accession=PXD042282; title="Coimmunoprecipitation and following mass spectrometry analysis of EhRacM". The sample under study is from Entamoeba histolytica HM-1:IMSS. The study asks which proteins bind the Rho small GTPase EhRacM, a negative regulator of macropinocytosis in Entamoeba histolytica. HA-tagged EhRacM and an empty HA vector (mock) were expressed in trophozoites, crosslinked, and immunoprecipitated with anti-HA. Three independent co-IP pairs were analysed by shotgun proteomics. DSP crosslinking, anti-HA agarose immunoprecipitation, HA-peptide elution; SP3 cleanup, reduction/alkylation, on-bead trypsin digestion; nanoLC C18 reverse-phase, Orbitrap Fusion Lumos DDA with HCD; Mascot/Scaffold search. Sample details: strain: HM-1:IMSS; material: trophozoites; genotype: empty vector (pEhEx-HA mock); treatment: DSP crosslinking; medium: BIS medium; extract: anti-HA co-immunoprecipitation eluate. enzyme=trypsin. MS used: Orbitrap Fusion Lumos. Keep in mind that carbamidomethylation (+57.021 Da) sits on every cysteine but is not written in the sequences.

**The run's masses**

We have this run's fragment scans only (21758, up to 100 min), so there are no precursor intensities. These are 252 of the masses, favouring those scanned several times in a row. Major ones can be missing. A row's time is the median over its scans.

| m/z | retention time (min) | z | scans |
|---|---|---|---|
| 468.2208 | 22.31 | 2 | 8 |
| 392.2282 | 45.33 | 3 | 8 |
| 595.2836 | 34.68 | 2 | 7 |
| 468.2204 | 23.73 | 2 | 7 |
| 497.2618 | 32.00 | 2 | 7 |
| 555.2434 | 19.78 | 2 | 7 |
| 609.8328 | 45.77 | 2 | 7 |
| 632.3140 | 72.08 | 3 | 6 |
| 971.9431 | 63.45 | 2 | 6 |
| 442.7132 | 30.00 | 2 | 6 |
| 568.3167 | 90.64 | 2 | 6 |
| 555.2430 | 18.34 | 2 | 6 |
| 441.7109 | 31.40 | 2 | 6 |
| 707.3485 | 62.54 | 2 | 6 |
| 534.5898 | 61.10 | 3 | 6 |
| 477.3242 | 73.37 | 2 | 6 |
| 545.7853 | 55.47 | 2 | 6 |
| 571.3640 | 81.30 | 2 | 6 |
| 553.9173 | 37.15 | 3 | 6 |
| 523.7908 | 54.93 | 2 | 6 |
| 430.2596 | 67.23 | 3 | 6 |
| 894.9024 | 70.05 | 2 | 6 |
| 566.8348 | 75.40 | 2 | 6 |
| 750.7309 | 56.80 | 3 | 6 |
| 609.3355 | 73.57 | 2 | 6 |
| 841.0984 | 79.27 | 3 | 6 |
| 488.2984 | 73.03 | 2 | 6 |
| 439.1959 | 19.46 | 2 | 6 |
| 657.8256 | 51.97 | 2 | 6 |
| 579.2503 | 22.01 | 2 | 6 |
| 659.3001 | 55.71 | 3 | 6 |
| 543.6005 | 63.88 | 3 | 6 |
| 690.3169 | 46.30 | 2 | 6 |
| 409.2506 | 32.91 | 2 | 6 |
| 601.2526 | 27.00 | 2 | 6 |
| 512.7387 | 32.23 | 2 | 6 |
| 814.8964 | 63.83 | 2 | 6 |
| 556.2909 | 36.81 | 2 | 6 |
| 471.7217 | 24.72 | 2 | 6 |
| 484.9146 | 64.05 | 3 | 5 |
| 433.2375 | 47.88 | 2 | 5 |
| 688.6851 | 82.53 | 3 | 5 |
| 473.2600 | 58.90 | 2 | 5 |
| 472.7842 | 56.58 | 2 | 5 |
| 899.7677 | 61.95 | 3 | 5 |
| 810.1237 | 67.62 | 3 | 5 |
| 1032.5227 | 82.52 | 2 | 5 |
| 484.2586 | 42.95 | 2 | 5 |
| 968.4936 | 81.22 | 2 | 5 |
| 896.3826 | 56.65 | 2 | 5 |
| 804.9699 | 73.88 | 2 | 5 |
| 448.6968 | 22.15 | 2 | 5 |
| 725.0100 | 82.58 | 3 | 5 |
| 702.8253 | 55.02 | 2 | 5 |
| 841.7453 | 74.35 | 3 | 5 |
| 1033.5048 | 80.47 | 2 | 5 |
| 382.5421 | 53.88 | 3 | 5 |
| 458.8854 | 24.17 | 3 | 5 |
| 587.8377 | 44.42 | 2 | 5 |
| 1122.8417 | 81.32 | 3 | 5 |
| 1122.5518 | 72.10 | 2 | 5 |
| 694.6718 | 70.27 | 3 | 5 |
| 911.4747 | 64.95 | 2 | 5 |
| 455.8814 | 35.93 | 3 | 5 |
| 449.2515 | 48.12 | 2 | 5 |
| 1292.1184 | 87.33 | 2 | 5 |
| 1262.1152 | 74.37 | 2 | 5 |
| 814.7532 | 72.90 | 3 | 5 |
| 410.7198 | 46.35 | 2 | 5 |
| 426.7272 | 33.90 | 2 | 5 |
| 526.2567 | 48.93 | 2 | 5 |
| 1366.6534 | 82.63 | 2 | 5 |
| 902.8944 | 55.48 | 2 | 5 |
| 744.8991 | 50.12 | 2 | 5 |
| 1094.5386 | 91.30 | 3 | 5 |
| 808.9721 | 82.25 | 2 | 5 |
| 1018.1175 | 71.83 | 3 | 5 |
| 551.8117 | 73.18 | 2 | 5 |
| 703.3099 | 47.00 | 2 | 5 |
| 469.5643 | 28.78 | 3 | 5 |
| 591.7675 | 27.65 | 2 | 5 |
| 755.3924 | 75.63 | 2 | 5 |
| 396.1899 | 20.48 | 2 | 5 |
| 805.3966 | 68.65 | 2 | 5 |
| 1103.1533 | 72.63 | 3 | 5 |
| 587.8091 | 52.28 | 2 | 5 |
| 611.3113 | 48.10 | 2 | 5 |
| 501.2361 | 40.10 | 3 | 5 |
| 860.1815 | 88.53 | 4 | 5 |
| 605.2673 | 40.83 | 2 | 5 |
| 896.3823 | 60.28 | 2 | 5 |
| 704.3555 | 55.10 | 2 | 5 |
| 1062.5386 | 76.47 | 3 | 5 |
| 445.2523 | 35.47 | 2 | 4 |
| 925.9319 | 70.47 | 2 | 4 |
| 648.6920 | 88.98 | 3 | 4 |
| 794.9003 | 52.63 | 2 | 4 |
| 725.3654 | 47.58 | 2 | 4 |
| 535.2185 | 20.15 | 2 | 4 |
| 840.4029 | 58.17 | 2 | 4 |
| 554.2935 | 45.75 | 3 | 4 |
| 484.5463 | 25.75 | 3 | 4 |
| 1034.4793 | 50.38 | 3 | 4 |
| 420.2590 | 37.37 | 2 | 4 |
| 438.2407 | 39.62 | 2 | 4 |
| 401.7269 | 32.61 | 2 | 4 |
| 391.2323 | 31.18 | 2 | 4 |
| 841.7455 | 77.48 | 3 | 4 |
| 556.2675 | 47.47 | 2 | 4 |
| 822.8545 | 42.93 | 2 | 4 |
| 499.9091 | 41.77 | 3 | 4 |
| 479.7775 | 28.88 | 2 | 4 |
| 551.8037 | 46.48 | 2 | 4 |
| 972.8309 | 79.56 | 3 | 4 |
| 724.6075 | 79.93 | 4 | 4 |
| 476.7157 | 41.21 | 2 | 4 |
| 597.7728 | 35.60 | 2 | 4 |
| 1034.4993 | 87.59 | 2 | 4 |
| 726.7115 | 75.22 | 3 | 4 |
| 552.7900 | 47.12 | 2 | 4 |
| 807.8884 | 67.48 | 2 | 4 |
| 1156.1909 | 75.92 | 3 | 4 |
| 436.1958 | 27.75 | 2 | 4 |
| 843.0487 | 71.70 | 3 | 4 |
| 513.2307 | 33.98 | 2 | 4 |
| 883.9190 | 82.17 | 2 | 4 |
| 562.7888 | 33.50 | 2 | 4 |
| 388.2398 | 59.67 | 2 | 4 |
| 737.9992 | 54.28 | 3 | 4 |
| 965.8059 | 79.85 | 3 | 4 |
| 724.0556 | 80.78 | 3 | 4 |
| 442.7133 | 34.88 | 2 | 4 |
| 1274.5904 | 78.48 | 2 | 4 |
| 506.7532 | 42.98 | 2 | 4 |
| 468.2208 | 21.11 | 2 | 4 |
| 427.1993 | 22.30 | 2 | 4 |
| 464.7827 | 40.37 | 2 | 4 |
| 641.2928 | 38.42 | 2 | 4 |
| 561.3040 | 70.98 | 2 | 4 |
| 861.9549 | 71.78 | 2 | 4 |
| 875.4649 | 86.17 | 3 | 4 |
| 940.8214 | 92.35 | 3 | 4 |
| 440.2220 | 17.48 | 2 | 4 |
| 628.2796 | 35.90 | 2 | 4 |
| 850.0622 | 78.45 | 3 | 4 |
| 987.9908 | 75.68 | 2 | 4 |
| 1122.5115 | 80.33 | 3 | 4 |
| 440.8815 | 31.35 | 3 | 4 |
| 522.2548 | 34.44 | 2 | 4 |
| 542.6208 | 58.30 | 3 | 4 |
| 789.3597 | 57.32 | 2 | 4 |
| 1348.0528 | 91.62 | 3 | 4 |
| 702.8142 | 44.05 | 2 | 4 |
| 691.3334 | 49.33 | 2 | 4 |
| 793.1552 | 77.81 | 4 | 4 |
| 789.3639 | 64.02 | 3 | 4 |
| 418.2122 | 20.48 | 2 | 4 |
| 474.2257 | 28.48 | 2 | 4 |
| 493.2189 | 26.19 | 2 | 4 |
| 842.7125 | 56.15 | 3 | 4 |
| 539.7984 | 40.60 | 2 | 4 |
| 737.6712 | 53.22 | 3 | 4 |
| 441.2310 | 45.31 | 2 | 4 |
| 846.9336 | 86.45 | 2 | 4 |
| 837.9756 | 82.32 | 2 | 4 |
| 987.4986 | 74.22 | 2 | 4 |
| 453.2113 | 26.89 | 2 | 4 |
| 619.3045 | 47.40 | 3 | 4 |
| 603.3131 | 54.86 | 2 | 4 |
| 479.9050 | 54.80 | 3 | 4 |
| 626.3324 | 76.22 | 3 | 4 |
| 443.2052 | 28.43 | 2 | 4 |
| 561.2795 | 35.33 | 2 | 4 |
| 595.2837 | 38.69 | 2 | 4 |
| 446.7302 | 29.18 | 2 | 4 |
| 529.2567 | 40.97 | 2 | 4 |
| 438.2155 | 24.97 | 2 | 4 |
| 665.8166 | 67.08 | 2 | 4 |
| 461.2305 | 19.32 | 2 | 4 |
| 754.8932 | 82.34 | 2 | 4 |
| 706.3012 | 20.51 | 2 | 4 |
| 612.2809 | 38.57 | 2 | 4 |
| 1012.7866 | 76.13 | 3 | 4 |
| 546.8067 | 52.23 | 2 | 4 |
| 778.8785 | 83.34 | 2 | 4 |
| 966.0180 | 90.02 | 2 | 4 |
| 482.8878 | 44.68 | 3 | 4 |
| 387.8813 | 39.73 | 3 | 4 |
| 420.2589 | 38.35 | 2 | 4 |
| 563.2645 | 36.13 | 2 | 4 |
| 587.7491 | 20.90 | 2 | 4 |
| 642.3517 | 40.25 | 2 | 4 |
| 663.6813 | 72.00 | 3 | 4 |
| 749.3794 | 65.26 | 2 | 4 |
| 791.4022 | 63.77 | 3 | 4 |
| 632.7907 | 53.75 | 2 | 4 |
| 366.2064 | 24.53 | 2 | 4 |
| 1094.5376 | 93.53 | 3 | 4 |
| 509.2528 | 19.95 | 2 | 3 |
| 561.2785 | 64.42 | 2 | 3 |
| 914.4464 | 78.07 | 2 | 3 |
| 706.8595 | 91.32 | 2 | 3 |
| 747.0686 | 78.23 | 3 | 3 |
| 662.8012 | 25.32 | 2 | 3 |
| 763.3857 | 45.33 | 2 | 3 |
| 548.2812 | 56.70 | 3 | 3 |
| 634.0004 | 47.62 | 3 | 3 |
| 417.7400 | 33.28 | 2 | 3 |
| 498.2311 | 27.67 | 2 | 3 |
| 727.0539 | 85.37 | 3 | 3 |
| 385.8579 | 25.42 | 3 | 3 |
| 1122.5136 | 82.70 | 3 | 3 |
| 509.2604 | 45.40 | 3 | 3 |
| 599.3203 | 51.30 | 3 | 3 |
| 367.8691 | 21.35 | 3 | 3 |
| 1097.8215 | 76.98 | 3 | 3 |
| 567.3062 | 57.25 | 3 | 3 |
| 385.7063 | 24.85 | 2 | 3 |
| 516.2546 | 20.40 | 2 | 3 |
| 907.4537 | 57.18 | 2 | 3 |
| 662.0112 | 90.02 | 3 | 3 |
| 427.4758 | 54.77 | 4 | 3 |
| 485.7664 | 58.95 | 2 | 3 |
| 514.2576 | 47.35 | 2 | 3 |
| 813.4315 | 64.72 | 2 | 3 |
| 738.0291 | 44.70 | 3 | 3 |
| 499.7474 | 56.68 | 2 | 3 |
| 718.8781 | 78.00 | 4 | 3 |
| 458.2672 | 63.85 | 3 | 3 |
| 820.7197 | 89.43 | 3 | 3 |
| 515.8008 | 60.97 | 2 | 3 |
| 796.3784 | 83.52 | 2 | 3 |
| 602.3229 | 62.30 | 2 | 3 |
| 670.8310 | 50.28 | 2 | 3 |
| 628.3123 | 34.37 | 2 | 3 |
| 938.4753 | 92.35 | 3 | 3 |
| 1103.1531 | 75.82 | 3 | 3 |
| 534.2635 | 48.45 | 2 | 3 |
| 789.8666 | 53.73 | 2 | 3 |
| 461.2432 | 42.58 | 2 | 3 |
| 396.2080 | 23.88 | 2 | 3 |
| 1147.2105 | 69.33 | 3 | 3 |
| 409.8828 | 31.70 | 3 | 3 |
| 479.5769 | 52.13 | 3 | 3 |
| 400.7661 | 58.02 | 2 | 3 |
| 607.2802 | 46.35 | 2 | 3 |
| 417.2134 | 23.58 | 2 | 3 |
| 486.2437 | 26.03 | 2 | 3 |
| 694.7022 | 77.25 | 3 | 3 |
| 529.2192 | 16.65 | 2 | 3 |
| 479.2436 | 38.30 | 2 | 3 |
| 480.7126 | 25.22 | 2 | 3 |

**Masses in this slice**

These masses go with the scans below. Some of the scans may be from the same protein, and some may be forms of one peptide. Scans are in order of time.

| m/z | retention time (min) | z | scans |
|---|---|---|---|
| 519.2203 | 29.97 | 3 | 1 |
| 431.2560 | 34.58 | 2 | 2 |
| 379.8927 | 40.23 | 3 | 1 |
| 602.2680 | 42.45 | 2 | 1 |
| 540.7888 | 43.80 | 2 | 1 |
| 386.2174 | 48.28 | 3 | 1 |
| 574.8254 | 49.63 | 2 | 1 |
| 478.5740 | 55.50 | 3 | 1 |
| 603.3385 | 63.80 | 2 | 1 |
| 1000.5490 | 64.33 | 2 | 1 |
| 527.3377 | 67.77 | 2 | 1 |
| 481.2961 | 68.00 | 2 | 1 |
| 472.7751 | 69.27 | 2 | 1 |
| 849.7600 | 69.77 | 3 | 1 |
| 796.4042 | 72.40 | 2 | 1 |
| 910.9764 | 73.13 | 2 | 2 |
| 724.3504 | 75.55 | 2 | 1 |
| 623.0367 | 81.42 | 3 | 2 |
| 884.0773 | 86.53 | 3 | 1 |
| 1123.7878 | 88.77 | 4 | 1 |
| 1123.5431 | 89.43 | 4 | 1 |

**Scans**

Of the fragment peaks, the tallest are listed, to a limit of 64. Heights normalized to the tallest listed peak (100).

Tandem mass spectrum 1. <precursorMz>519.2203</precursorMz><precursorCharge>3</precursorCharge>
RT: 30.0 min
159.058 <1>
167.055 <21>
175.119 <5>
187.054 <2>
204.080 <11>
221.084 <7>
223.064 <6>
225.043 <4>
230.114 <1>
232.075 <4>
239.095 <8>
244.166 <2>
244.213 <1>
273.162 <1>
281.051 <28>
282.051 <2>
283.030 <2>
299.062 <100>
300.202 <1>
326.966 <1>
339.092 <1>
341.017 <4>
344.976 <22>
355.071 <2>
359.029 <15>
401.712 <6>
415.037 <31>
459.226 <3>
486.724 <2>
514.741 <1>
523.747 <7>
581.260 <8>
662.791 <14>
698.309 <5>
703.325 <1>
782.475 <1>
Assignments:
175.119 y1 +R
273.162 y4²⁺ +VRD
401.712 y6²⁺ +QE
459.226 y7²⁺ +D
523.747 y8²⁺ +E
581.260 y9²⁺ +D
662.791 y10²⁺ +Y
698.309 y11²⁺ +A
232.075 b2 +CA
514.741 y8-H2O²⁺
204.080 a2
Hits:
1. CAYDEDQEVRDR [near certain, 99%]

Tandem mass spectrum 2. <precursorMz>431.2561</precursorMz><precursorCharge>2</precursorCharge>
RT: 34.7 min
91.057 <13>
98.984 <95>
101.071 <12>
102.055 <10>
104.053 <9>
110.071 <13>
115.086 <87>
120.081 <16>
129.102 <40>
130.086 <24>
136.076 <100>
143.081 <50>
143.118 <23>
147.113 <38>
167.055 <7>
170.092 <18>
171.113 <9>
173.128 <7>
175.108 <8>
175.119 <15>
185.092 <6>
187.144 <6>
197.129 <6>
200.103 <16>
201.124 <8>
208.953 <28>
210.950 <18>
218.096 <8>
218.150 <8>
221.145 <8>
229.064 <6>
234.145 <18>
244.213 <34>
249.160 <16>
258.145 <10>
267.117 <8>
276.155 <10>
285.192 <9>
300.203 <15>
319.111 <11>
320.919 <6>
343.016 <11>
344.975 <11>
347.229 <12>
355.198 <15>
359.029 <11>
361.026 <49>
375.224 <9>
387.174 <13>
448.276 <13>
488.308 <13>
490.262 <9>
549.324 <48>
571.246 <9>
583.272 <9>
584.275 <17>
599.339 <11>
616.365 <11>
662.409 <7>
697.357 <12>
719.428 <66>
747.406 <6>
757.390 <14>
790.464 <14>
Assignments:
147.113 y1 +K
234.145 y2 +S
347.229 y3 +L
448.276 y4 +T
549.324 y5 +T
662.409 y6 +I
719.428 y7 +G
790.464 y8 +A
143.081 b2 +AA
200.103 b3 +G
129.102 y1-H2O
130.086 y1-NH3
115.086 a2
Hits:
1. AAGITTLSK [near certain, 99%]
Probably co-isolated: NMQLVEK (2+), giving y2 276.155, y3 375.224, y4 488.308, y5 616.365, y6 747.406

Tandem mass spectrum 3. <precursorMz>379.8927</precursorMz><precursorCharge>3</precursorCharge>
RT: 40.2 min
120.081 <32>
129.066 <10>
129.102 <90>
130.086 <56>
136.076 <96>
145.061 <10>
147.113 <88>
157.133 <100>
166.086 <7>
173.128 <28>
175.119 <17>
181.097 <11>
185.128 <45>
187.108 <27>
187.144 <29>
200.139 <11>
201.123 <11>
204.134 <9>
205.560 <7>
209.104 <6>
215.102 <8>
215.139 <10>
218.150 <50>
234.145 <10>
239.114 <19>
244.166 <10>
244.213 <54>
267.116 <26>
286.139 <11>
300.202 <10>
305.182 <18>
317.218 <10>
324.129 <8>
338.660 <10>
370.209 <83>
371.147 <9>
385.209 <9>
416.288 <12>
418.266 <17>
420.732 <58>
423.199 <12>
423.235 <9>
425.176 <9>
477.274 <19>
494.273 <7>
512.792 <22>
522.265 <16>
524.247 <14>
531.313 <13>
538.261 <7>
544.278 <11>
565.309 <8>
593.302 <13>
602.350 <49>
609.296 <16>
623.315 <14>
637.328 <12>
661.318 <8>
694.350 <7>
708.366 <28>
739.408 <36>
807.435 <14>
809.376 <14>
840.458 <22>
Assignments:
147.113 y1 +K
218.150 y2 +A
317.218 y3 +V
416.288 y4 +V
531.313 y5 +D
602.350 y6 +A
739.408 y7 +H
370.209 y7²⁺
840.458 y8 +T
420.732 y8²⁺
477.274 y9²⁺ +L
512.792 y10²⁺ +A
185.128 b2 +LA
129.102 y1-H2O
130.086 y1-NH3
200.139 y2-H2O
201.123 y2-NH3
157.133 a2
187.108 DV-CO internal
187.144 LT-CO internal
209.104 HA internal
215.102 DV internal
215.139 LT internal
239.114 TH internal
286.139 ADV internal
324.129 HAD internal
385.209 ADVV internal
423.199 HADV internal
423.235 ALTH internal
425.176 THAD internal
Hits:
1. LALTHADVVAK [near certain, 99%]

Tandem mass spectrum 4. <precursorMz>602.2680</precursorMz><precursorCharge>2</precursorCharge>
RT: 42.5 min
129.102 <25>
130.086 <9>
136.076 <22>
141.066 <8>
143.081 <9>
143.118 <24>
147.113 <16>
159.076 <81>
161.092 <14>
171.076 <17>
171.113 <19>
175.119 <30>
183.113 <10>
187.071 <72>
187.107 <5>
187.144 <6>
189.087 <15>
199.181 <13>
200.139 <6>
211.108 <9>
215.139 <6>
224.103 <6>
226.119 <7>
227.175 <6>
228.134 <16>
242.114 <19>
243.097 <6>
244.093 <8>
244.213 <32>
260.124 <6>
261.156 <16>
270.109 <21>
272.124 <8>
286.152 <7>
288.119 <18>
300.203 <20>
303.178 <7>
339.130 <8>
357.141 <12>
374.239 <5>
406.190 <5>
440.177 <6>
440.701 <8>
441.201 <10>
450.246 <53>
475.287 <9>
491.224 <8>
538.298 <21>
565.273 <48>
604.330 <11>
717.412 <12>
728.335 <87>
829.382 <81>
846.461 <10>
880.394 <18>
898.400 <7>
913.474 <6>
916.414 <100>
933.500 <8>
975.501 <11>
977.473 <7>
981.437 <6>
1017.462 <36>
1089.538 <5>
Assignments:
175.119 y1 +R
303.178 y2 +Q
450.246 y3 +F
565.273 y4 +D
728.335 y5 +Y
829.382 y6 +T
916.414 y7 +S
1017.462 y8 +T
187.071 b2 +DA
288.119 b3 +T
286.152 y2-NH3
406.190 y6-H2O²⁺
898.400 y7-H2O
270.109 b3-H2O
357.141 b4-H2O
159.076 a2
260.124 a3
161.092 TS-CO internal
171.076 TS-H2O internal
189.087 TS internal
136.076 immonium Y
Hits:
1. DATSTYDFQR [near certain, 99%]

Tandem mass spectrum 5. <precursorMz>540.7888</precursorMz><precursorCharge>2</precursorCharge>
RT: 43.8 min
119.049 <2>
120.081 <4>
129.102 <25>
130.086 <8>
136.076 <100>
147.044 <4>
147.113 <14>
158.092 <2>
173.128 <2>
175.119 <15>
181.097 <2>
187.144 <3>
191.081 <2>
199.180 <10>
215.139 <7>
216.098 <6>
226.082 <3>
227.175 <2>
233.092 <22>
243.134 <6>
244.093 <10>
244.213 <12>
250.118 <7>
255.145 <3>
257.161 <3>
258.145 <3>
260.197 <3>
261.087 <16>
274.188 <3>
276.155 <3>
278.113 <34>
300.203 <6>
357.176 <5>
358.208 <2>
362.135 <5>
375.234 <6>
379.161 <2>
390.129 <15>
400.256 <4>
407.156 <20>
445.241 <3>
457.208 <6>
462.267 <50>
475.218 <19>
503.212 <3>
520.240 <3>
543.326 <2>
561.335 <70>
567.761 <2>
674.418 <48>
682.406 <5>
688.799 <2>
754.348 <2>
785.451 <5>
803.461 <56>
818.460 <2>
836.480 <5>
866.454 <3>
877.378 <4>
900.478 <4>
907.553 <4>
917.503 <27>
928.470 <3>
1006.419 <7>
Assignments:
175.119 y1 +R
274.188 y2 +V
375.234 y3 +T
462.267 y4 +S
561.335 y5 +V
674.418 y6 +L
803.461 y7 +E
917.503 y8 +N
278.113 b2 +YN
407.156 b3 +E
520.240 b4 +L
158.092 y1-NH3
257.161 y2-NH3
358.208 y3-NH3
445.241 y4-NH3
543.326 y5-H2O
785.451 y7-H2O
900.478 y8-NH3
261.087 b2-NH3
390.129 b3-NH3
503.212 b4-NH3
250.118 a2
379.161 a3
215.139 EL-CO internal
216.098 NE-CO internal
226.082 NE-H2O internal
243.134 EL internal
244.093 NE internal
357.176 NEL internal
136.076 immonium Y
Hits:
1. YNELVSTVR [near certain, 99%]

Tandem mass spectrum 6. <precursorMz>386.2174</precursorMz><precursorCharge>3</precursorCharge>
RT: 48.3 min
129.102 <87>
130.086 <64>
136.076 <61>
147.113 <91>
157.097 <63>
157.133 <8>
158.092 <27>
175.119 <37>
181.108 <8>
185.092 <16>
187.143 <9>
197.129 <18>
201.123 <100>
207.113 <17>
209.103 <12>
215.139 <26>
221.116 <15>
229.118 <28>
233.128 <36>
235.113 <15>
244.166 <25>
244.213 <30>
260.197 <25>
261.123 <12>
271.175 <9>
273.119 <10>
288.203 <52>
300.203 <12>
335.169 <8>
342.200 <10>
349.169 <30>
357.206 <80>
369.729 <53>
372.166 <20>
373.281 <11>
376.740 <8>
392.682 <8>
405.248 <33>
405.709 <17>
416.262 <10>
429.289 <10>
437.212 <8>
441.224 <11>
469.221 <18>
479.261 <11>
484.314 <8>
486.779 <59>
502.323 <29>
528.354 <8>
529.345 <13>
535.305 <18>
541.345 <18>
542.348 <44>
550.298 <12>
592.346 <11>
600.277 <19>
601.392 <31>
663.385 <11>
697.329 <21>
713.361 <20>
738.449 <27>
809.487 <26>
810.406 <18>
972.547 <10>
Assignments:
147.113 y1 +K
260.197 y2 +L
373.281 y3 +L
187.143 y3²⁺
502.323 y4 +E
601.392 y5 +V
738.449 y6 +H
369.729 y6²⁺
809.487 y7 +A
405.248 y7²⁺
972.547 y8 +Y
486.779 y8²⁺
535.305 y9²⁺ +P
357.206 y9³⁺
185.092 b2 +SP
392.682 b7²⁺
129.102 y1-H2O
130.086 y1-NH3
484.314 y4-H2O
157.097 a2
342.200 VEL internal
372.166 YAH internal
437.212 AHVE internal
469.221 PYAH internal
479.261 HVEL internal
697.329 PYAHVE internal
136.076 immonium Y
Hits:
1. SPYAHVELLK [near certain, 99%]

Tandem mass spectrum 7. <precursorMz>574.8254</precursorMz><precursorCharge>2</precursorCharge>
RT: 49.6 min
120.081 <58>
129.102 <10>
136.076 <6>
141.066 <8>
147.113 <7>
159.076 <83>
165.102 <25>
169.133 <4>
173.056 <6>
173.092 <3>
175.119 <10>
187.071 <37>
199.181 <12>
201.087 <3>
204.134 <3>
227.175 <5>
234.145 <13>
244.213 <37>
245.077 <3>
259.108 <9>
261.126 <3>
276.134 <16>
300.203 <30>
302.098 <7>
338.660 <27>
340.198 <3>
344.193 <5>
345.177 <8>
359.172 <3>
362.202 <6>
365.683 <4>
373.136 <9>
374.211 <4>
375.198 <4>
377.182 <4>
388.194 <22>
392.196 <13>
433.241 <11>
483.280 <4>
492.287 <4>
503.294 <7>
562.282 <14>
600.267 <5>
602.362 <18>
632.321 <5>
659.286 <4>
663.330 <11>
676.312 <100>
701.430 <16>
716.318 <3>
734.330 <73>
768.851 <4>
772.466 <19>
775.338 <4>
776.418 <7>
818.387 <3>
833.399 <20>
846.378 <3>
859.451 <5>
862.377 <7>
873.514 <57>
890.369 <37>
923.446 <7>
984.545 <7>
Assignments:
175.119 y1 +R
503.294 y4 +NTI
602.362 y5 +V
701.430 y6 +V
772.466 y7 +A
873.514 y8 +T
276.134 b2 +FQ
377.182 b3 +T
984.545 y9-NH3
492.287 y9-H2O²⁺
259.108 b2-NH3
359.172 b3-H2O
120.081 immonium F
Hits:
1. FQTAVVNTIR [near certain, 99%]
Probably co-isolated: LIM(ox)IGESSVGK (2+), giving y1 147.113, y2 204.134, b2 227.175, b3 374.211, y7 663.330, y8 776.418, y9 923.446

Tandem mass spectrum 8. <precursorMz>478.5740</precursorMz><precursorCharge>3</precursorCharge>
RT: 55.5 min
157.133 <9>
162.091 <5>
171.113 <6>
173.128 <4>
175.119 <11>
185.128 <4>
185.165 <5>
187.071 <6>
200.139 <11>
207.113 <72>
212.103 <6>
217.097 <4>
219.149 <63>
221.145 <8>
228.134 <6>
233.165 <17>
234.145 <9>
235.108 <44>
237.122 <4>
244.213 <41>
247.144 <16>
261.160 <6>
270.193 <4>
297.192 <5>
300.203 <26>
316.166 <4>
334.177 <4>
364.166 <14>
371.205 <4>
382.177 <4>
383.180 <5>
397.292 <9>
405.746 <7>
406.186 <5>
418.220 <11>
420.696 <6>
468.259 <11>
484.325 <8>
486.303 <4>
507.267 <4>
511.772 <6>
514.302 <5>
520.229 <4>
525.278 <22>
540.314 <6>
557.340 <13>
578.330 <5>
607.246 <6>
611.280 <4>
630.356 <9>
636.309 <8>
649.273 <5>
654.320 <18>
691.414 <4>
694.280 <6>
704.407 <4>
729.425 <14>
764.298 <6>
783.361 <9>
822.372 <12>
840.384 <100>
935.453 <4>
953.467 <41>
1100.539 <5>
Assignments:
234.145 y2 +SK
371.205 y3 +H
468.259 y4 +P
525.278 y5 +G
654.320 y6 +E
783.361 y7 +E
840.384 y8 +G
420.696 y8²⁺
953.467 y9 +I
1100.539 y10 +F
247.144 b2 +VF
334.177 b3 +S
507.267 y5-H2O
636.309 y6-H2O
383.180 y7-H2O²⁺
822.372 y8-H2O
935.453 y9-H2O
316.166 b3-H2O
219.149 a2
171.113 IG internal
187.071 GE internal
207.113 FS-CO internal
217.097 FS-H2O internal
233.165 FI-CO internal
235.108 FS internal
261.160 FI internal
364.166 FSF-H2O internal
382.177 FSF internal
Hits:
1. VFSFIGEEGPHSK [near certain, 99%]

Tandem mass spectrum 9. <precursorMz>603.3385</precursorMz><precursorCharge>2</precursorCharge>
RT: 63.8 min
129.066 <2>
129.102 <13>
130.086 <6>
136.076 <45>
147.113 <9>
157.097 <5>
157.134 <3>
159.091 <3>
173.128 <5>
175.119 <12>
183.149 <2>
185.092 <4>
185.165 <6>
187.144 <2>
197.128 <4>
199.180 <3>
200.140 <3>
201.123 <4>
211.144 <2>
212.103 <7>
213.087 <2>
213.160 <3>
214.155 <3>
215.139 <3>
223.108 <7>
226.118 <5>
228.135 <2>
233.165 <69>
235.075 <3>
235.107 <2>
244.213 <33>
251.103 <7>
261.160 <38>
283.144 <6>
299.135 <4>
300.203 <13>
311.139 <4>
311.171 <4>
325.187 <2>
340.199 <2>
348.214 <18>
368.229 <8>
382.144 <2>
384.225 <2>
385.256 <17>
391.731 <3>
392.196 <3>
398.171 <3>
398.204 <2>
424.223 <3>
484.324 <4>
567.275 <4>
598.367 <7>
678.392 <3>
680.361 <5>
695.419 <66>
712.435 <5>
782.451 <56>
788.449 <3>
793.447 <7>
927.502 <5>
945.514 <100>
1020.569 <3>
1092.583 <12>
Assignments:
175.119 y1 +R
385.256 y3 +PL
484.324 y4 +V
598.367 y5 +N
695.419 y6 +P
348.214 y6²⁺
782.451 y7 +S
391.731 y7²⁺
945.514 y8 +Y
1092.583 y9 +F
261.160 b2 +LF
424.223 b3 +Y
368.229 y3-NH3
678.392 y6-NH3
927.502 y8-H2O
233.165 a2
157.097 SP-CO internal
183.149 PL-CO internal
185.092 SP internal
197.128 VP internal
211.144 PL internal
212.103 PN internal
223.108 YS-CO internal
251.103 YS internal
283.144 FY-CO internal
299.135 SPN internal
311.139 FY internal
311.171 PNV internal
398.171 FYS internal
398.204 SPNV internal
136.076 immonium Y
Hits:
1. LFYSPNVPLR [near certain, 99%]

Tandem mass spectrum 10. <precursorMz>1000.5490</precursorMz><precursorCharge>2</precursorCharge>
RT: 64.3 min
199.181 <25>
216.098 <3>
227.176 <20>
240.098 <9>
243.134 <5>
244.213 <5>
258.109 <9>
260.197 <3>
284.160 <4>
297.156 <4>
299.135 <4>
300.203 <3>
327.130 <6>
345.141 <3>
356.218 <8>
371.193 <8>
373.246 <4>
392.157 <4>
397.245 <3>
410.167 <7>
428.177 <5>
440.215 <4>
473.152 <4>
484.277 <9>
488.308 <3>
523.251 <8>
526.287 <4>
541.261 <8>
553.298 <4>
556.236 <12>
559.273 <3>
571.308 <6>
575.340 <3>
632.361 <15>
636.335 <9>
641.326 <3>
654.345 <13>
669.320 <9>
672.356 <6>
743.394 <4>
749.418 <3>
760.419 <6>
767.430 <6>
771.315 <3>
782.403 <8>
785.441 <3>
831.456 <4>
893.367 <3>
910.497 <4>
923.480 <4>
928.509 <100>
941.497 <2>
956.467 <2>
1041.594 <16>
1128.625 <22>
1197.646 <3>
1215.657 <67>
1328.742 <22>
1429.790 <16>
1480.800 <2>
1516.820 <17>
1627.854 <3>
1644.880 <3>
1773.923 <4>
Assignments:
260.197 y2 +IK
488.308 y4 +DI
575.340 y5 +S
632.361 y6 +G
760.419 y7 +Q
831.456 y8 +A
928.509 y9 +P
1041.594 y10 +L
1128.625 y11 +S
1215.657 y12 +S
1328.742 y13 +I
1429.790 y14 +T
1516.820 y15 +S
1644.880 y16 +Q
1773.923 y17 +E
227.176 b2 +II
356.218 b3 +E
484.277 b4 +Q
571.308 b5 +S
672.356 b6 +T
785.441 b7 +I
743.394 y7-NH3
910.497 y9-H2O
1197.646 y12-H2O
1627.854 y16-NH3
553.298 b5-H2O
654.345 b6-H2O
767.430 b7-H2O
941.497 b9-H2O
199.181 a2
216.098 QS internal
240.098 EQ-H2O internal
243.134 IE internal
258.109 EQ internal
297.156 PAQ internal
327.130 EQS-H2O internal
345.141 EQS internal
371.193 IEQ internal
556.236 PAQGSD internal
Hits:
1. IIEQSTISSLPAQGSDIIK [near certain, 99%]

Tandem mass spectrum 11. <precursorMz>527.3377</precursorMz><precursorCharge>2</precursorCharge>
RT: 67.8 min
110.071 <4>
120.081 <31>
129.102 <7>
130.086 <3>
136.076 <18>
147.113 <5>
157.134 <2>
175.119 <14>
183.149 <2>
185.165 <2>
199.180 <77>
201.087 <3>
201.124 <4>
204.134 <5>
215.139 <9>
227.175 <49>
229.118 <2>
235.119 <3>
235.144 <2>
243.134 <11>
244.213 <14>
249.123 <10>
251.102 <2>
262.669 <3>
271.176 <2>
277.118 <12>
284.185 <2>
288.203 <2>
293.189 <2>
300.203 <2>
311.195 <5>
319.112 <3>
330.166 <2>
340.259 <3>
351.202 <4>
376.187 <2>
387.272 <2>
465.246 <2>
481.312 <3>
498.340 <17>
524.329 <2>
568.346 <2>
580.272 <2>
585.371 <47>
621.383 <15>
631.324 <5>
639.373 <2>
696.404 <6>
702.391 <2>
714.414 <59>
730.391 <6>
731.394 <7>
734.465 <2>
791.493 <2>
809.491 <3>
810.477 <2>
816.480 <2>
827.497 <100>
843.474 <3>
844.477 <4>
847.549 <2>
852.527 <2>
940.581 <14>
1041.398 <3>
Assignments:
175.119 y1 +R
288.203 y2 +I
498.340 y4 +PI
585.371 y5 +S
293.189 y5²⁺
714.414 y6 +E
827.497 y7 +L
940.581 y8 +L
227.175 b2 +LL
340.259 b3 +L
271.176 y2-NH3
481.312 y4-NH3
568.346 y5-NH3
284.185 y5-H2O²⁺
696.404 y6-H2O
809.491 y7-H2O
810.477 y7-NH3
199.180 a2
215.139 LE-CO internal
243.134 LE internal
330.166 LES internal
Hits:
1. LLLESPIIR [near certain, 99%]

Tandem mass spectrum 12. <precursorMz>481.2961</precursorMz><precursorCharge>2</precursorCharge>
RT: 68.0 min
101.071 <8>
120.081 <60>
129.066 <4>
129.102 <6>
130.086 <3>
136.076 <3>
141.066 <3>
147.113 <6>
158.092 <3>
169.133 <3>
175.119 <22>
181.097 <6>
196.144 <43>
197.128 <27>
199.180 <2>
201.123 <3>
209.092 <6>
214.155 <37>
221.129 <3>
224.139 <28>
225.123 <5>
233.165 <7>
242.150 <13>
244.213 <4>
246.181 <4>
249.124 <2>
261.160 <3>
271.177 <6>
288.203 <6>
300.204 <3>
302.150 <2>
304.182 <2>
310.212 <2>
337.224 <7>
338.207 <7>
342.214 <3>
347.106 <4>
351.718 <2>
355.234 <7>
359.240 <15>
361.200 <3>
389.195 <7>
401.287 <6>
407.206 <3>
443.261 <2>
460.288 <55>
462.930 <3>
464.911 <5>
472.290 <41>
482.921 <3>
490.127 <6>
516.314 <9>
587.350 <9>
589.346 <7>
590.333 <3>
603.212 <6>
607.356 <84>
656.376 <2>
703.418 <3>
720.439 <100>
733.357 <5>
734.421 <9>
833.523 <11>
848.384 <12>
Assignments:
175.119 y1 +R
288.203 y2 +L
359.240 y3 +A
460.288 y4 +T
607.356 y5 +F
304.182 y5²⁺
720.439 y6 +L
833.523 y7 +L
242.150 b2 +QL
355.234 b3 +L
158.092 y1-NH3
271.177 y2-NH3
342.214 y3-NH3
443.261 y4-NH3
589.346 y5-H2O
590.333 y5-NH3
703.418 y6-NH3
351.718 y6-H2O²⁺
224.139 b2-H2O
225.123 b2-NH3
337.224 b3-H2O
338.207 b3-NH3
656.376 b6-H2O
101.071 a1
214.155 a2
472.290 parent-H2O²⁺
221.129 FT-CO internal
233.165 LF-CO internal
249.124 FT internal
261.160 LF internal
120.081 immonium F
Hits:
1. QLLFTALR [near certain, 99%]
Probably co-isolated: EPFADLLR (2+), giving y3 401.287, y4 516.314, y5 587.350, y6 734.421

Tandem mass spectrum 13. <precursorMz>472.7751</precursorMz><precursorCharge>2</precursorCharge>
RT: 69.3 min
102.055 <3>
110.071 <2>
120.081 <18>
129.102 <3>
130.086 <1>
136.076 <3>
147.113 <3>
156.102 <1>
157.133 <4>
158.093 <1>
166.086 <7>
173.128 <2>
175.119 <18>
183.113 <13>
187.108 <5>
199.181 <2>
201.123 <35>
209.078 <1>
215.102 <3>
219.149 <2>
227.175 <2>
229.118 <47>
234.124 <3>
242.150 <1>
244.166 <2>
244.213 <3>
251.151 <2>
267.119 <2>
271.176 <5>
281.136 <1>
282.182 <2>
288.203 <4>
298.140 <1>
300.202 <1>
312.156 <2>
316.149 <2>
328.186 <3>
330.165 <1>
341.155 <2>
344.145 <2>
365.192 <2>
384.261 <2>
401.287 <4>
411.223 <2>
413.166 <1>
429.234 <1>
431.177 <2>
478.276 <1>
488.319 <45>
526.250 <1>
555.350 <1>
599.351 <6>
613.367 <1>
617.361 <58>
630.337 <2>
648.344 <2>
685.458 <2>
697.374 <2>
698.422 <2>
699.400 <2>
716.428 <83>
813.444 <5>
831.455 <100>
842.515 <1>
Assignments:
175.119 y1 +R
288.203 y2 +L
401.287 y3 +L
488.319 y4 +S
617.361 y5 +E
716.428 y6 +V
831.455 y7 +D
229.118 b2 +ID
328.186 b3 +V
158.093 y1-NH3
271.176 y2-NH3
384.261 y3-NH3
599.351 y5-H2O
698.422 y6-H2O
699.400 y6-NH3
813.444 y7-H2O
526.250 b5-H2O
201.123 a2
187.108 DV-CO internal
199.181 LL-CO internal
215.102 DV internal
227.175 LL internal
298.140 VES-H2O internal
312.156 ESL-H2O internal
316.149 VES internal
330.165 ESL internal
344.145 DVE internal
429.234 VESL internal
431.177 DVES internal
102.055 immonium E
Hits:
1. IDVESLLR [near certain, 99%]

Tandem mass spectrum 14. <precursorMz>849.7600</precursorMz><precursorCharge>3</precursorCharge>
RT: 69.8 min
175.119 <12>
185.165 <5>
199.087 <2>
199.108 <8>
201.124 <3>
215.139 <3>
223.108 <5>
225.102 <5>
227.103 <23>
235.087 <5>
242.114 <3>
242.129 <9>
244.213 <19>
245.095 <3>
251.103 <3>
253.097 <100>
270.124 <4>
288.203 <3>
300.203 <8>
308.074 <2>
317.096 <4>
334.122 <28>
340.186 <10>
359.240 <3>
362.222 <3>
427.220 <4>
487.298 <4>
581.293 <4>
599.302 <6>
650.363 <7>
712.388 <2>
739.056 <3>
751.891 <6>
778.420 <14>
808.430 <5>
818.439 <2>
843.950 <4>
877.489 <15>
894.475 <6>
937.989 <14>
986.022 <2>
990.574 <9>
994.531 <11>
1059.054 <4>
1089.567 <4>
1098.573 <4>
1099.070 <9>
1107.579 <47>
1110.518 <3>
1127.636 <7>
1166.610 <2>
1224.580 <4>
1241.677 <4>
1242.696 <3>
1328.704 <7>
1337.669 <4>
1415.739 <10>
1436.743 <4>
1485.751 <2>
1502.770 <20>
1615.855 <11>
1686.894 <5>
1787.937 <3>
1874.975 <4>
Assignments:
175.119 y1 +R
288.203 y2 +I
359.240 y3 +A
487.298 y4 +Q
650.363 y5 +Y
778.420 y6 +Q
877.489 y7 +V
990.574 y8 +L
1127.636 y9 +H
1241.677 y10 +N
1328.704 y11 +S
1415.739 y12 +S
1502.770 y13 +S
751.891 y13²⁺
1615.855 y14 +L
808.430 y14²⁺
1686.894 y15 +A
843.950 y15²⁺
1787.937 y16 +T
894.475 y16²⁺
1874.975 y17 +S
937.989 y17²⁺
994.531 y18²⁺ +I
1059.054 y19²⁺ +E
1107.579 y20²⁺ +P
334.122 b2 +WM(ox)
1485.751 y13-NH3
986.022 y18-NH3²⁺
1098.573 y20-H2O²⁺
1099.070 y20-NH3²⁺
270.124 b2-CH4SO
199.108 PE-CO internal
201.124 IS internal
227.103 PE internal
245.095 M(ox)P internal
340.186 PEI internal
427.220 PEIS internal
599.302 PEISTA internal
Hits:
1. WM(ox)PEISTALSSSNHLVQYQAIR [near certain, 99%]

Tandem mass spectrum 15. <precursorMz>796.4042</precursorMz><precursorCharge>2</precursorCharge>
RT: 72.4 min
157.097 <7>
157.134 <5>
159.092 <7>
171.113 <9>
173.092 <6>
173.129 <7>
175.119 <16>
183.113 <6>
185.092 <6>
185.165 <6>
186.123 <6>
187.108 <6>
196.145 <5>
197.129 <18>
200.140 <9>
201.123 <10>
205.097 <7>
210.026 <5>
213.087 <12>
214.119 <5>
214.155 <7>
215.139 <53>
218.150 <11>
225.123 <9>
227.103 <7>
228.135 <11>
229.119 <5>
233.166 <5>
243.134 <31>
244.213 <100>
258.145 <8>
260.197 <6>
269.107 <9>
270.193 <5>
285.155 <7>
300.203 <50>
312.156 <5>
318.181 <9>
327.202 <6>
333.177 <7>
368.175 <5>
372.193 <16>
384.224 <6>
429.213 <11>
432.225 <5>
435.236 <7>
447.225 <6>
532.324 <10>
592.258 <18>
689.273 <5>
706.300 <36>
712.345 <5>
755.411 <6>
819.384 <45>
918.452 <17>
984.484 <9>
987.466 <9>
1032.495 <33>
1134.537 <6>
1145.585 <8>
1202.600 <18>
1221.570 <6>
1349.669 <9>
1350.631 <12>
Assignments:
218.150 y2 +AK
333.177 y3 +D
592.258 y6 +GSD
706.300 y7 +N
819.384 y8 +I
918.452 y9 +V
1032.495 y10 +N
1145.585 y11 +L
1202.600 y12 +G
1349.669 y13 +F
243.134 b2 +EL
447.225 b4 +FG
200.140 y2-H2O
201.123 y2-NH3
689.273 y7-NH3
225.123 b2-H2O
372.193 b3-H2O
429.213 b4-H2O
755.411 b7-H2O
215.139 a2
171.113 GL internal
186.123 NV-CO internal
205.097 FG internal
214.119 NV internal
228.135 LN internal
285.155 GLN internal
318.181 LFG internal
327.202 LNV internal
384.224 GLNV internal
432.225 FGLN internal
Hits:
1. ELFGLNVINGSDDAK [near certain, 99%]
Probably co-isolated: QLESFFQYNPYR (2+), giving y1 175.119, y3 435.236, y5 712.345, y7 987.466, y8 1134.537, y9 1221.570

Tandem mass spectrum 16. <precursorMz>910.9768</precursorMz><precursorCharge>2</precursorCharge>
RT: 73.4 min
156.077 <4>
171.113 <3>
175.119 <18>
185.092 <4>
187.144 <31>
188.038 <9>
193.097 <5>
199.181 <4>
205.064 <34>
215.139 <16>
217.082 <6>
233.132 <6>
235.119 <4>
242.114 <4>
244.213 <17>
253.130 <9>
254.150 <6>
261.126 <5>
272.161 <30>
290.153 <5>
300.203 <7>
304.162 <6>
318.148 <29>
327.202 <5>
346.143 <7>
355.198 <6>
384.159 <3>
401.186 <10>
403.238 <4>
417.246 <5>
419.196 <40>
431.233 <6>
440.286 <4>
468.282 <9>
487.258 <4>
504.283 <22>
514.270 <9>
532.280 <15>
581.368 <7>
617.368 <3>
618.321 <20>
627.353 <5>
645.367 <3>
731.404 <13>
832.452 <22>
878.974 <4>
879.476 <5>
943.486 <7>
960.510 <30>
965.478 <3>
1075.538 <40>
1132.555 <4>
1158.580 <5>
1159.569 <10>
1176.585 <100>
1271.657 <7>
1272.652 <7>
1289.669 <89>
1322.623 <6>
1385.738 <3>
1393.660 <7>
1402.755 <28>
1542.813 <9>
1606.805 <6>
Assignments:
175.119 y1 +R
304.162 y2 +E
417.246 y3 +L
504.283 y4 +S
618.321 y5 +N
731.404 y6 +I
832.452 y7 +T
960.510 y8 +Q
1075.538 y9 +D
1176.585 y10 +T
1289.669 y11 +L
1402.755 y12 +I
1606.805 y14 +GM(ox)
215.139 b2 +TL
272.161 b3 +G
419.196 b4 +M(ox)
532.280 b5 +I
645.367 b6 +L
943.486 y8-NH3
1158.580 y10-H2O
1159.569 y10-NH3
1271.657 y11-H2O
1272.652 y11-NH3
1385.738 y12-NH3
1542.813 y14-CH4SO
254.150 b3-H2O
355.198 b4-CH4SO
401.186 b4-H2O
468.282 b5-CH4SO
514.270 b5-H2O
581.368 b6-CH4SO
627.353 b6-H2O
187.144 a2
617.368 a6
878.974 parent-CH4SO²⁺
171.113 LG internal
205.064 GM(ox) internal
217.082 TD internal
233.132 M(ox)I-CO internal
261.126 M(ox)I internal
318.148 LGM(ox) internal
431.233 LGM(ox)I internal
879.476 parent-CH4SO²⁺+i
Hits:
1. TLGM(ox)ILTDQTINSLER [near certain, 99%]

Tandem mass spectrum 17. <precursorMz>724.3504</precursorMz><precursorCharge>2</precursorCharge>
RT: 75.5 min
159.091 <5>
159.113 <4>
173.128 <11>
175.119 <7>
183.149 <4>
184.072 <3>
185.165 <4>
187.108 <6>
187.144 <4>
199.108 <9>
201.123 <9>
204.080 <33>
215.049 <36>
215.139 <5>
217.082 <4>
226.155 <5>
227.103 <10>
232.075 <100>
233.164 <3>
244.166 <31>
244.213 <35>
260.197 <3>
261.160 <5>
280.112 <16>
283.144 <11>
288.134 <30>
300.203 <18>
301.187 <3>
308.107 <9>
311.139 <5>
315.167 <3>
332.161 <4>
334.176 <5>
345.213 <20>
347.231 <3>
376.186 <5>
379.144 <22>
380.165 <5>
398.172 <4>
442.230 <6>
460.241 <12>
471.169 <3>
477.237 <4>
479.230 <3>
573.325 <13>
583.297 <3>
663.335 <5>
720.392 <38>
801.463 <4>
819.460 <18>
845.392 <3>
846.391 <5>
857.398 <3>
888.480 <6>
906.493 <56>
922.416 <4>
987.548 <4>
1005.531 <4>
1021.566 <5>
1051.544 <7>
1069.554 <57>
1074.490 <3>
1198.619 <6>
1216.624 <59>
Assignments:
244.166 y2 +PK
345.213 y3 +T
460.241 y4 +D
573.325 y5 +L
720.392 y6 +F
819.460 y7 +V
906.493 y8 +S
1069.554 y9 +Y
1216.624 y10 +F
232.075 b2 +AC
379.144 b3 +F
226.155 y2-H2O
442.230 y4-H2O
888.480 y8-H2O
1051.544 y9-H2O
1198.619 y10-H2O
204.080 a2
159.113 SV-CO internal
187.108 SV internal
199.108 TP internal
217.082 DT internal
233.164 FL-CO internal
261.160 FL internal
280.112 CF-CO internal
283.144 FY-CO internal
308.107 CF internal
311.139 FY internal
334.176 SVF internal
376.186 FLD internal
398.172 FYS internal
471.169 CFY internal
477.237 FLDT internal
Hits:
1. ACFYSVFLDTPK [near certain, 99%]

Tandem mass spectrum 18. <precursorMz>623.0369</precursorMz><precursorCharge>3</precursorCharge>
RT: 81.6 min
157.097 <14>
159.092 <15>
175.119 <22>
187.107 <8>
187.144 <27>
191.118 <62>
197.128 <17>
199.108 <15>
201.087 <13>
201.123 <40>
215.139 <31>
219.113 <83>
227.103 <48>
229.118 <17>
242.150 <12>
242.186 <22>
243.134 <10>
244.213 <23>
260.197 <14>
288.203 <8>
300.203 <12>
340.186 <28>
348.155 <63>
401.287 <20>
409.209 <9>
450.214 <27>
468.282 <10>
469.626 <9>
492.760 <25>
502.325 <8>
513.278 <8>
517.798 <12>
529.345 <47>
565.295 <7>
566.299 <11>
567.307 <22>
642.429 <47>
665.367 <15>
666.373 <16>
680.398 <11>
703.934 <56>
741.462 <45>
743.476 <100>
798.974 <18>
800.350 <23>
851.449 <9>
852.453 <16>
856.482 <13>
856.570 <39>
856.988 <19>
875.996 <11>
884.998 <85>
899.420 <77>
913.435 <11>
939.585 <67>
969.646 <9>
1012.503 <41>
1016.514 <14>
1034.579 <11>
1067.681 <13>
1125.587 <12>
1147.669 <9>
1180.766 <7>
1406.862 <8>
Assignments:
260.197 y2 +LK
187.144 y3²⁺ +I
502.325 y4 +E
939.585 y8
1067.681 y9 +K
1180.766 y10 +L
1406.862 y12 +PE
703.934 y12²⁺
219.113 b2 +FA
348.155 b3 +E
242.186 y2-H2O
191.118 a2
340.186 EIP internal
468.282 PELK internal
680.398 PNIIEI internal
Hits:
1. FAEIPELKPNIIEILK [near certain, 99%]
Probably co-isolated: VGDDLRQDILTLQILR (3+), giving b2 157.097, y1 175.119, y2 288.203, y3 401.287, y4 529.345, y5 642.429, y6 743.476, b8 899.420, y8 969.646, b9 1012.503, b10 1125.587

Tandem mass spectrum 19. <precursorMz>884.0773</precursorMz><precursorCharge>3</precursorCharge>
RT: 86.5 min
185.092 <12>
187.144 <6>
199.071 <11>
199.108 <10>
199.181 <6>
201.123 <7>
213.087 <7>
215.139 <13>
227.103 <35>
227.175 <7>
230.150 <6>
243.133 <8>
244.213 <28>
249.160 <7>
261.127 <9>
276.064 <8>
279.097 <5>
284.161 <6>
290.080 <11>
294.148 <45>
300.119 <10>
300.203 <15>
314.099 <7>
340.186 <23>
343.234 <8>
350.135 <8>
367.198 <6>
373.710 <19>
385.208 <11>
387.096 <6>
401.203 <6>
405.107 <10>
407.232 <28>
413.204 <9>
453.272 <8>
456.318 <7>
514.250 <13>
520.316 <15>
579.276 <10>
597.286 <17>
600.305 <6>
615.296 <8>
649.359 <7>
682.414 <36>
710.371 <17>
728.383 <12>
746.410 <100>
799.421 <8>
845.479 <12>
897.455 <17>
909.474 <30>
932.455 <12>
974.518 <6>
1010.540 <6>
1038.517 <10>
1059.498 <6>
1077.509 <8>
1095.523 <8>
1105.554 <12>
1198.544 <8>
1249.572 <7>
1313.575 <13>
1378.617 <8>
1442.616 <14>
Assignments:
294.148 y2 +M(ox)K
407.232 y3 +I
520.316 y4 +I
649.359 y5 +E
746.410 y6 +P
373.710 y6²⁺
909.474 y7 +Y
1038.517 y8 +E
1198.544 y9 +C
1313.575 y10 +D
1442.616 y11 +E
932.455 b9
1095.523 b10 +Y
230.150 y2-CH4SO
343.234 y3-CH4SO
456.318 y4-CH4SO
682.414 y6-CH4SO
845.479 y7-CH4SO
974.518 y8-CH4SO
1249.572 y10-CH4SO
1378.617 y11-CH4SO
213.087 b2-H2O
300.119 b3-H2O
413.204 b4-H2O
514.250 b5-H2O
615.296 b6-H2O
728.383 b7-H2O
799.421 b8-H2O
1077.509 b10-H2O
187.144 LT-CO internal
199.108 PE-CO internal
199.181 II-CO internal
201.123 SL internal
215.139 LT internal
227.103 PE internal
227.175 II internal
243.133 IE internal
261.127 IM(ox) internal
276.064 DC internal
279.097 DY internal
290.080 CE internal
340.186 PEI internal
350.135 ADY internal
387.096 EDC-H2O internal
401.203 TLAD internal
405.107 EDC internal
453.272 PEII internal
600.305 PEIIM(ox) internal
Hits:
1. ETSLTTLADYIEDCEYPEIIM(ox)K [near certain, 99%]

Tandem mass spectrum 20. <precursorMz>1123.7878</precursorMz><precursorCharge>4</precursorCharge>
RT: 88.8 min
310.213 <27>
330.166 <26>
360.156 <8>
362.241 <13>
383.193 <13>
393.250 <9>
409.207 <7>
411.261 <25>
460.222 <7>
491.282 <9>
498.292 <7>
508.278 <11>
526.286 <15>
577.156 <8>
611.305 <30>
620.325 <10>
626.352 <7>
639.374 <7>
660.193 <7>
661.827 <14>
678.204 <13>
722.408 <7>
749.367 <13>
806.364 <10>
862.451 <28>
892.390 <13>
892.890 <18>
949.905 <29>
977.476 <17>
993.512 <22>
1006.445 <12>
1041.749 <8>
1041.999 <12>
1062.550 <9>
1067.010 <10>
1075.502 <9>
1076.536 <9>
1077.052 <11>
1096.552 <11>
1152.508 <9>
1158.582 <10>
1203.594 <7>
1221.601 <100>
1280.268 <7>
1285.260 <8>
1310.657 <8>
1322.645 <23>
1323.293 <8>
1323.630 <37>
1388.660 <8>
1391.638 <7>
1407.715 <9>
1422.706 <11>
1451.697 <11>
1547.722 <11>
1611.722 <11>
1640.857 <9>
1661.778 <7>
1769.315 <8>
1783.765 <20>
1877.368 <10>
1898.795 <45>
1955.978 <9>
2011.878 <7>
Assignments:
362.241 y3 +SKK
491.282 y4 +E
620.325 y5 +E
749.367 y6 +E
862.451 y7 +L
977.476 y8 +D
1221.601 y10 +PF
611.305 y10²⁺
1322.645 y11 +T
661.827 y11²⁺
1451.697 y12 +E
1611.722 y13 +C
806.364 y13²⁺
1783.765 y15 +GD
892.390 y15²⁺
1898.795 y16 +N(deam)
949.905 y16²⁺
2011.878 y17 +I
1006.445 y17²⁺
1769.315 y30²⁺
1285.260 y33³⁺ +TSQ
330.166 b3 +VET
526.286 b5 +PV
639.374 b6 +I
1203.594 y10-H2O
409.207 b4-H2O
508.278 b5-H2O
722.408 b7-H2O
498.292 a5
310.213 PVI internal
360.156 PFD internal
411.261 TPVI internal
626.352 PVITSQ internal
892.890 y15²⁺+i
Hits:
1. VETPVITSQTDIDALQHVLEQYIN(deam)GDCETPFDLEEESKK [very likely, 90%]

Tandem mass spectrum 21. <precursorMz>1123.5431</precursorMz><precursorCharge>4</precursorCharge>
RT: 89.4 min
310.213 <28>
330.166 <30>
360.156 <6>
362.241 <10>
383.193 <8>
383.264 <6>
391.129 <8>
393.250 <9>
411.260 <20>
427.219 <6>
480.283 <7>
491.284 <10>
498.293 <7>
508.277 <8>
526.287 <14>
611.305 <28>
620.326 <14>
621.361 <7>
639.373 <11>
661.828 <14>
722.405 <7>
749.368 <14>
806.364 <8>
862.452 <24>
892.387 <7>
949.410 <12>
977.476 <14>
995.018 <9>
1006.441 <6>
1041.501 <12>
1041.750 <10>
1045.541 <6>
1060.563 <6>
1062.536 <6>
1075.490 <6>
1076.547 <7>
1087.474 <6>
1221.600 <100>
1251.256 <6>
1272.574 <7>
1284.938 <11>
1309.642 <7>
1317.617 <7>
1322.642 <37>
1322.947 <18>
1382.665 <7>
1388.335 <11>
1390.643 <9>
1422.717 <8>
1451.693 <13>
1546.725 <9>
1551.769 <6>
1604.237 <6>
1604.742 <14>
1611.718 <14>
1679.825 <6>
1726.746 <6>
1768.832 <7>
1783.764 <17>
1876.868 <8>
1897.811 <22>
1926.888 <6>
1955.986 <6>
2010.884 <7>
Against scan 20, the neutral mass is about 0.98 Da lighter. The peaks in common include that scan's y10²⁺, y11, y11²⁺, y12, y13, y13²⁺, y15 and y15²⁺. Shifted by that mass, divided by the ion's charge: scan 20's y16 to 1897.811, y16²⁺ to 949.410, y17 to 2010.884, y30²⁺ to 1768.832, y33³⁺ to 1284.938.
Assignments:
362.241 y3 +SKK
491.284 y4 +E
620.326 y5 +E
749.368 y6 +E
862.452 y7 +L
977.476 y8 +D
1221.600 y10 +PF
611.305 y10²⁺
1322.642 y11 +T
661.828 y11²⁺
1451.693 y12 +E
1611.718 y13 +C
806.364 y13²⁺
1726.746 y14 +D
1783.764 y15 +G
892.387 y15²⁺
1897.811 y16 +N
949.410 y16²⁺
2010.884 y17 +I
1087.474 y18²⁺ +Y
1272.574 y21²⁺ +LEQ
1390.643 y23²⁺ +HV
1546.725 y26²⁺ +ALQ
1604.237 y27²⁺ +D
1768.832 y30²⁺ +TDI
1251.256 y32³⁺ +SQ
1926.888 y33²⁺ +T
1284.938 y33³⁺
330.166 b3 +VET
427.219 b4 +P
526.287 b5 +V
639.373 b6 +I
508.277 b5-H2O
621.361 b6-H2O
722.405 b7-H2O
1382.665 b13-NH3
498.293 a5
310.213 PVI internal
360.156 PFD internal
391.129 CET internal
411.260 TPVI internal
1604.742 y27²⁺+i
Hits:
1. VETPVITSQTDIDALQHVLEQYINGDCETPFDLEEESKK [near certain, 99%]

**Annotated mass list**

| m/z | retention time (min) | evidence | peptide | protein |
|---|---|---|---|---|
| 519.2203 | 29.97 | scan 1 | CAYDEDQEVRDR | Coatomer subunit gamma (A0A8U0WPW7) |
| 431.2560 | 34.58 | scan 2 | AAGITTLSK | Coatomer subunit gamma (A0A8U0WPW7) |
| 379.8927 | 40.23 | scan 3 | LALTHADVVAK | Coatomer subunit gamma (A0A8U0WPW7) |
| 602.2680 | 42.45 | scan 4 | DATSTYDFQR | Coatomer subunit gamma (A0A8U0WPW7) |
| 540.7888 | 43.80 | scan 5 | YNELVSTVR | Coatomer subunit gamma (A0A8U0WPW7) |
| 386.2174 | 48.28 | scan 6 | SPYAHVELLK | Coatomer subunit gamma (A0A8U0WPW7) |
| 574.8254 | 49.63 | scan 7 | FQTAVVNTIR | Coatomer subunit gamma (A0A8U0WPW7) |
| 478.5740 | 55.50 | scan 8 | VFSFIGEEGPHSK | Coatomer subunit gamma (A0A8U0WPW7) |
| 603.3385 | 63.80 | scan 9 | LFYSPNVPLR | Coatomer subunit gamma (A0A8U0WPW7) |
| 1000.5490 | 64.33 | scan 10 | IIEQSTISSLPAQGSDIIK | Coatomer subunit gamma (A0A8U0WPW7) |
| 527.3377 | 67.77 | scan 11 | LLLESPIIR | Coatomer subunit gamma (A0A8U0WPW7) |
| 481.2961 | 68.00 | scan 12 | QLLFTALR | Coatomer subunit gamma (A0A8U0WPW7) |
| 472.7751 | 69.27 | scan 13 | IDVESLLR | Coatomer subunit gamma (A0A8U0WPW7) |
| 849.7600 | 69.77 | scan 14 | WM(ox)PEISTALSSSNHLVQYQAIR | Coatomer subunit gamma (A0A8U0WPW7) |
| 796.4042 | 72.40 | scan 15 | ELFGLNVINGSDDAK | Coatomer subunit gamma (A0A8U0WPW7) |
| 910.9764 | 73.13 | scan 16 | TLGM(ox)ILTDQTINSLER | Coatomer subunit gamma (A0A8U0WPW7) |
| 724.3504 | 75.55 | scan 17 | ACFYSVFLDTPK | Coatomer subunit gamma (A0A8U0WPW7) |
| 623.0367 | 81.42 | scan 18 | FAEIPELKPNIIEILK | Coatomer subunit gamma (A0A8U0WPW7) |
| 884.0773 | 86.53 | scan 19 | ETSLTTLADYIEDCEYPEIIM(ox)K | Coatomer subunit gamma (A0A8U0WPW7) |
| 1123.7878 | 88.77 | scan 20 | VETPVITSQTDIDALQHVLEQYIN(deam)GDCETPFDLEEESKK | Coatomer subunit gamma (A0A8U0WPW7) |
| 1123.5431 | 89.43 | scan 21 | VETPVITSQTDIDALQHVLEQYINGDCETPFDLEEESKK | Coatomer subunit gamma (A0A8U0WPW7) |

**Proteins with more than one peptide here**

- Scans 1, 2, 3, 4, 5, 6, 7, 8, 9, 10, 11, 12, 13, 14, 15, 16, 17, 18, 19, 20 and 21: 20 peptides of Coatomer subunit gamma (EHI_040700, A0A8U0WPW7). These scans cover residues 73-90, 109-118, 124-139, 163-195, 223-232, 320-336, 414-423, 434-468, 481-514, 516-578, 666-684 and 774-788 of its 844 residues.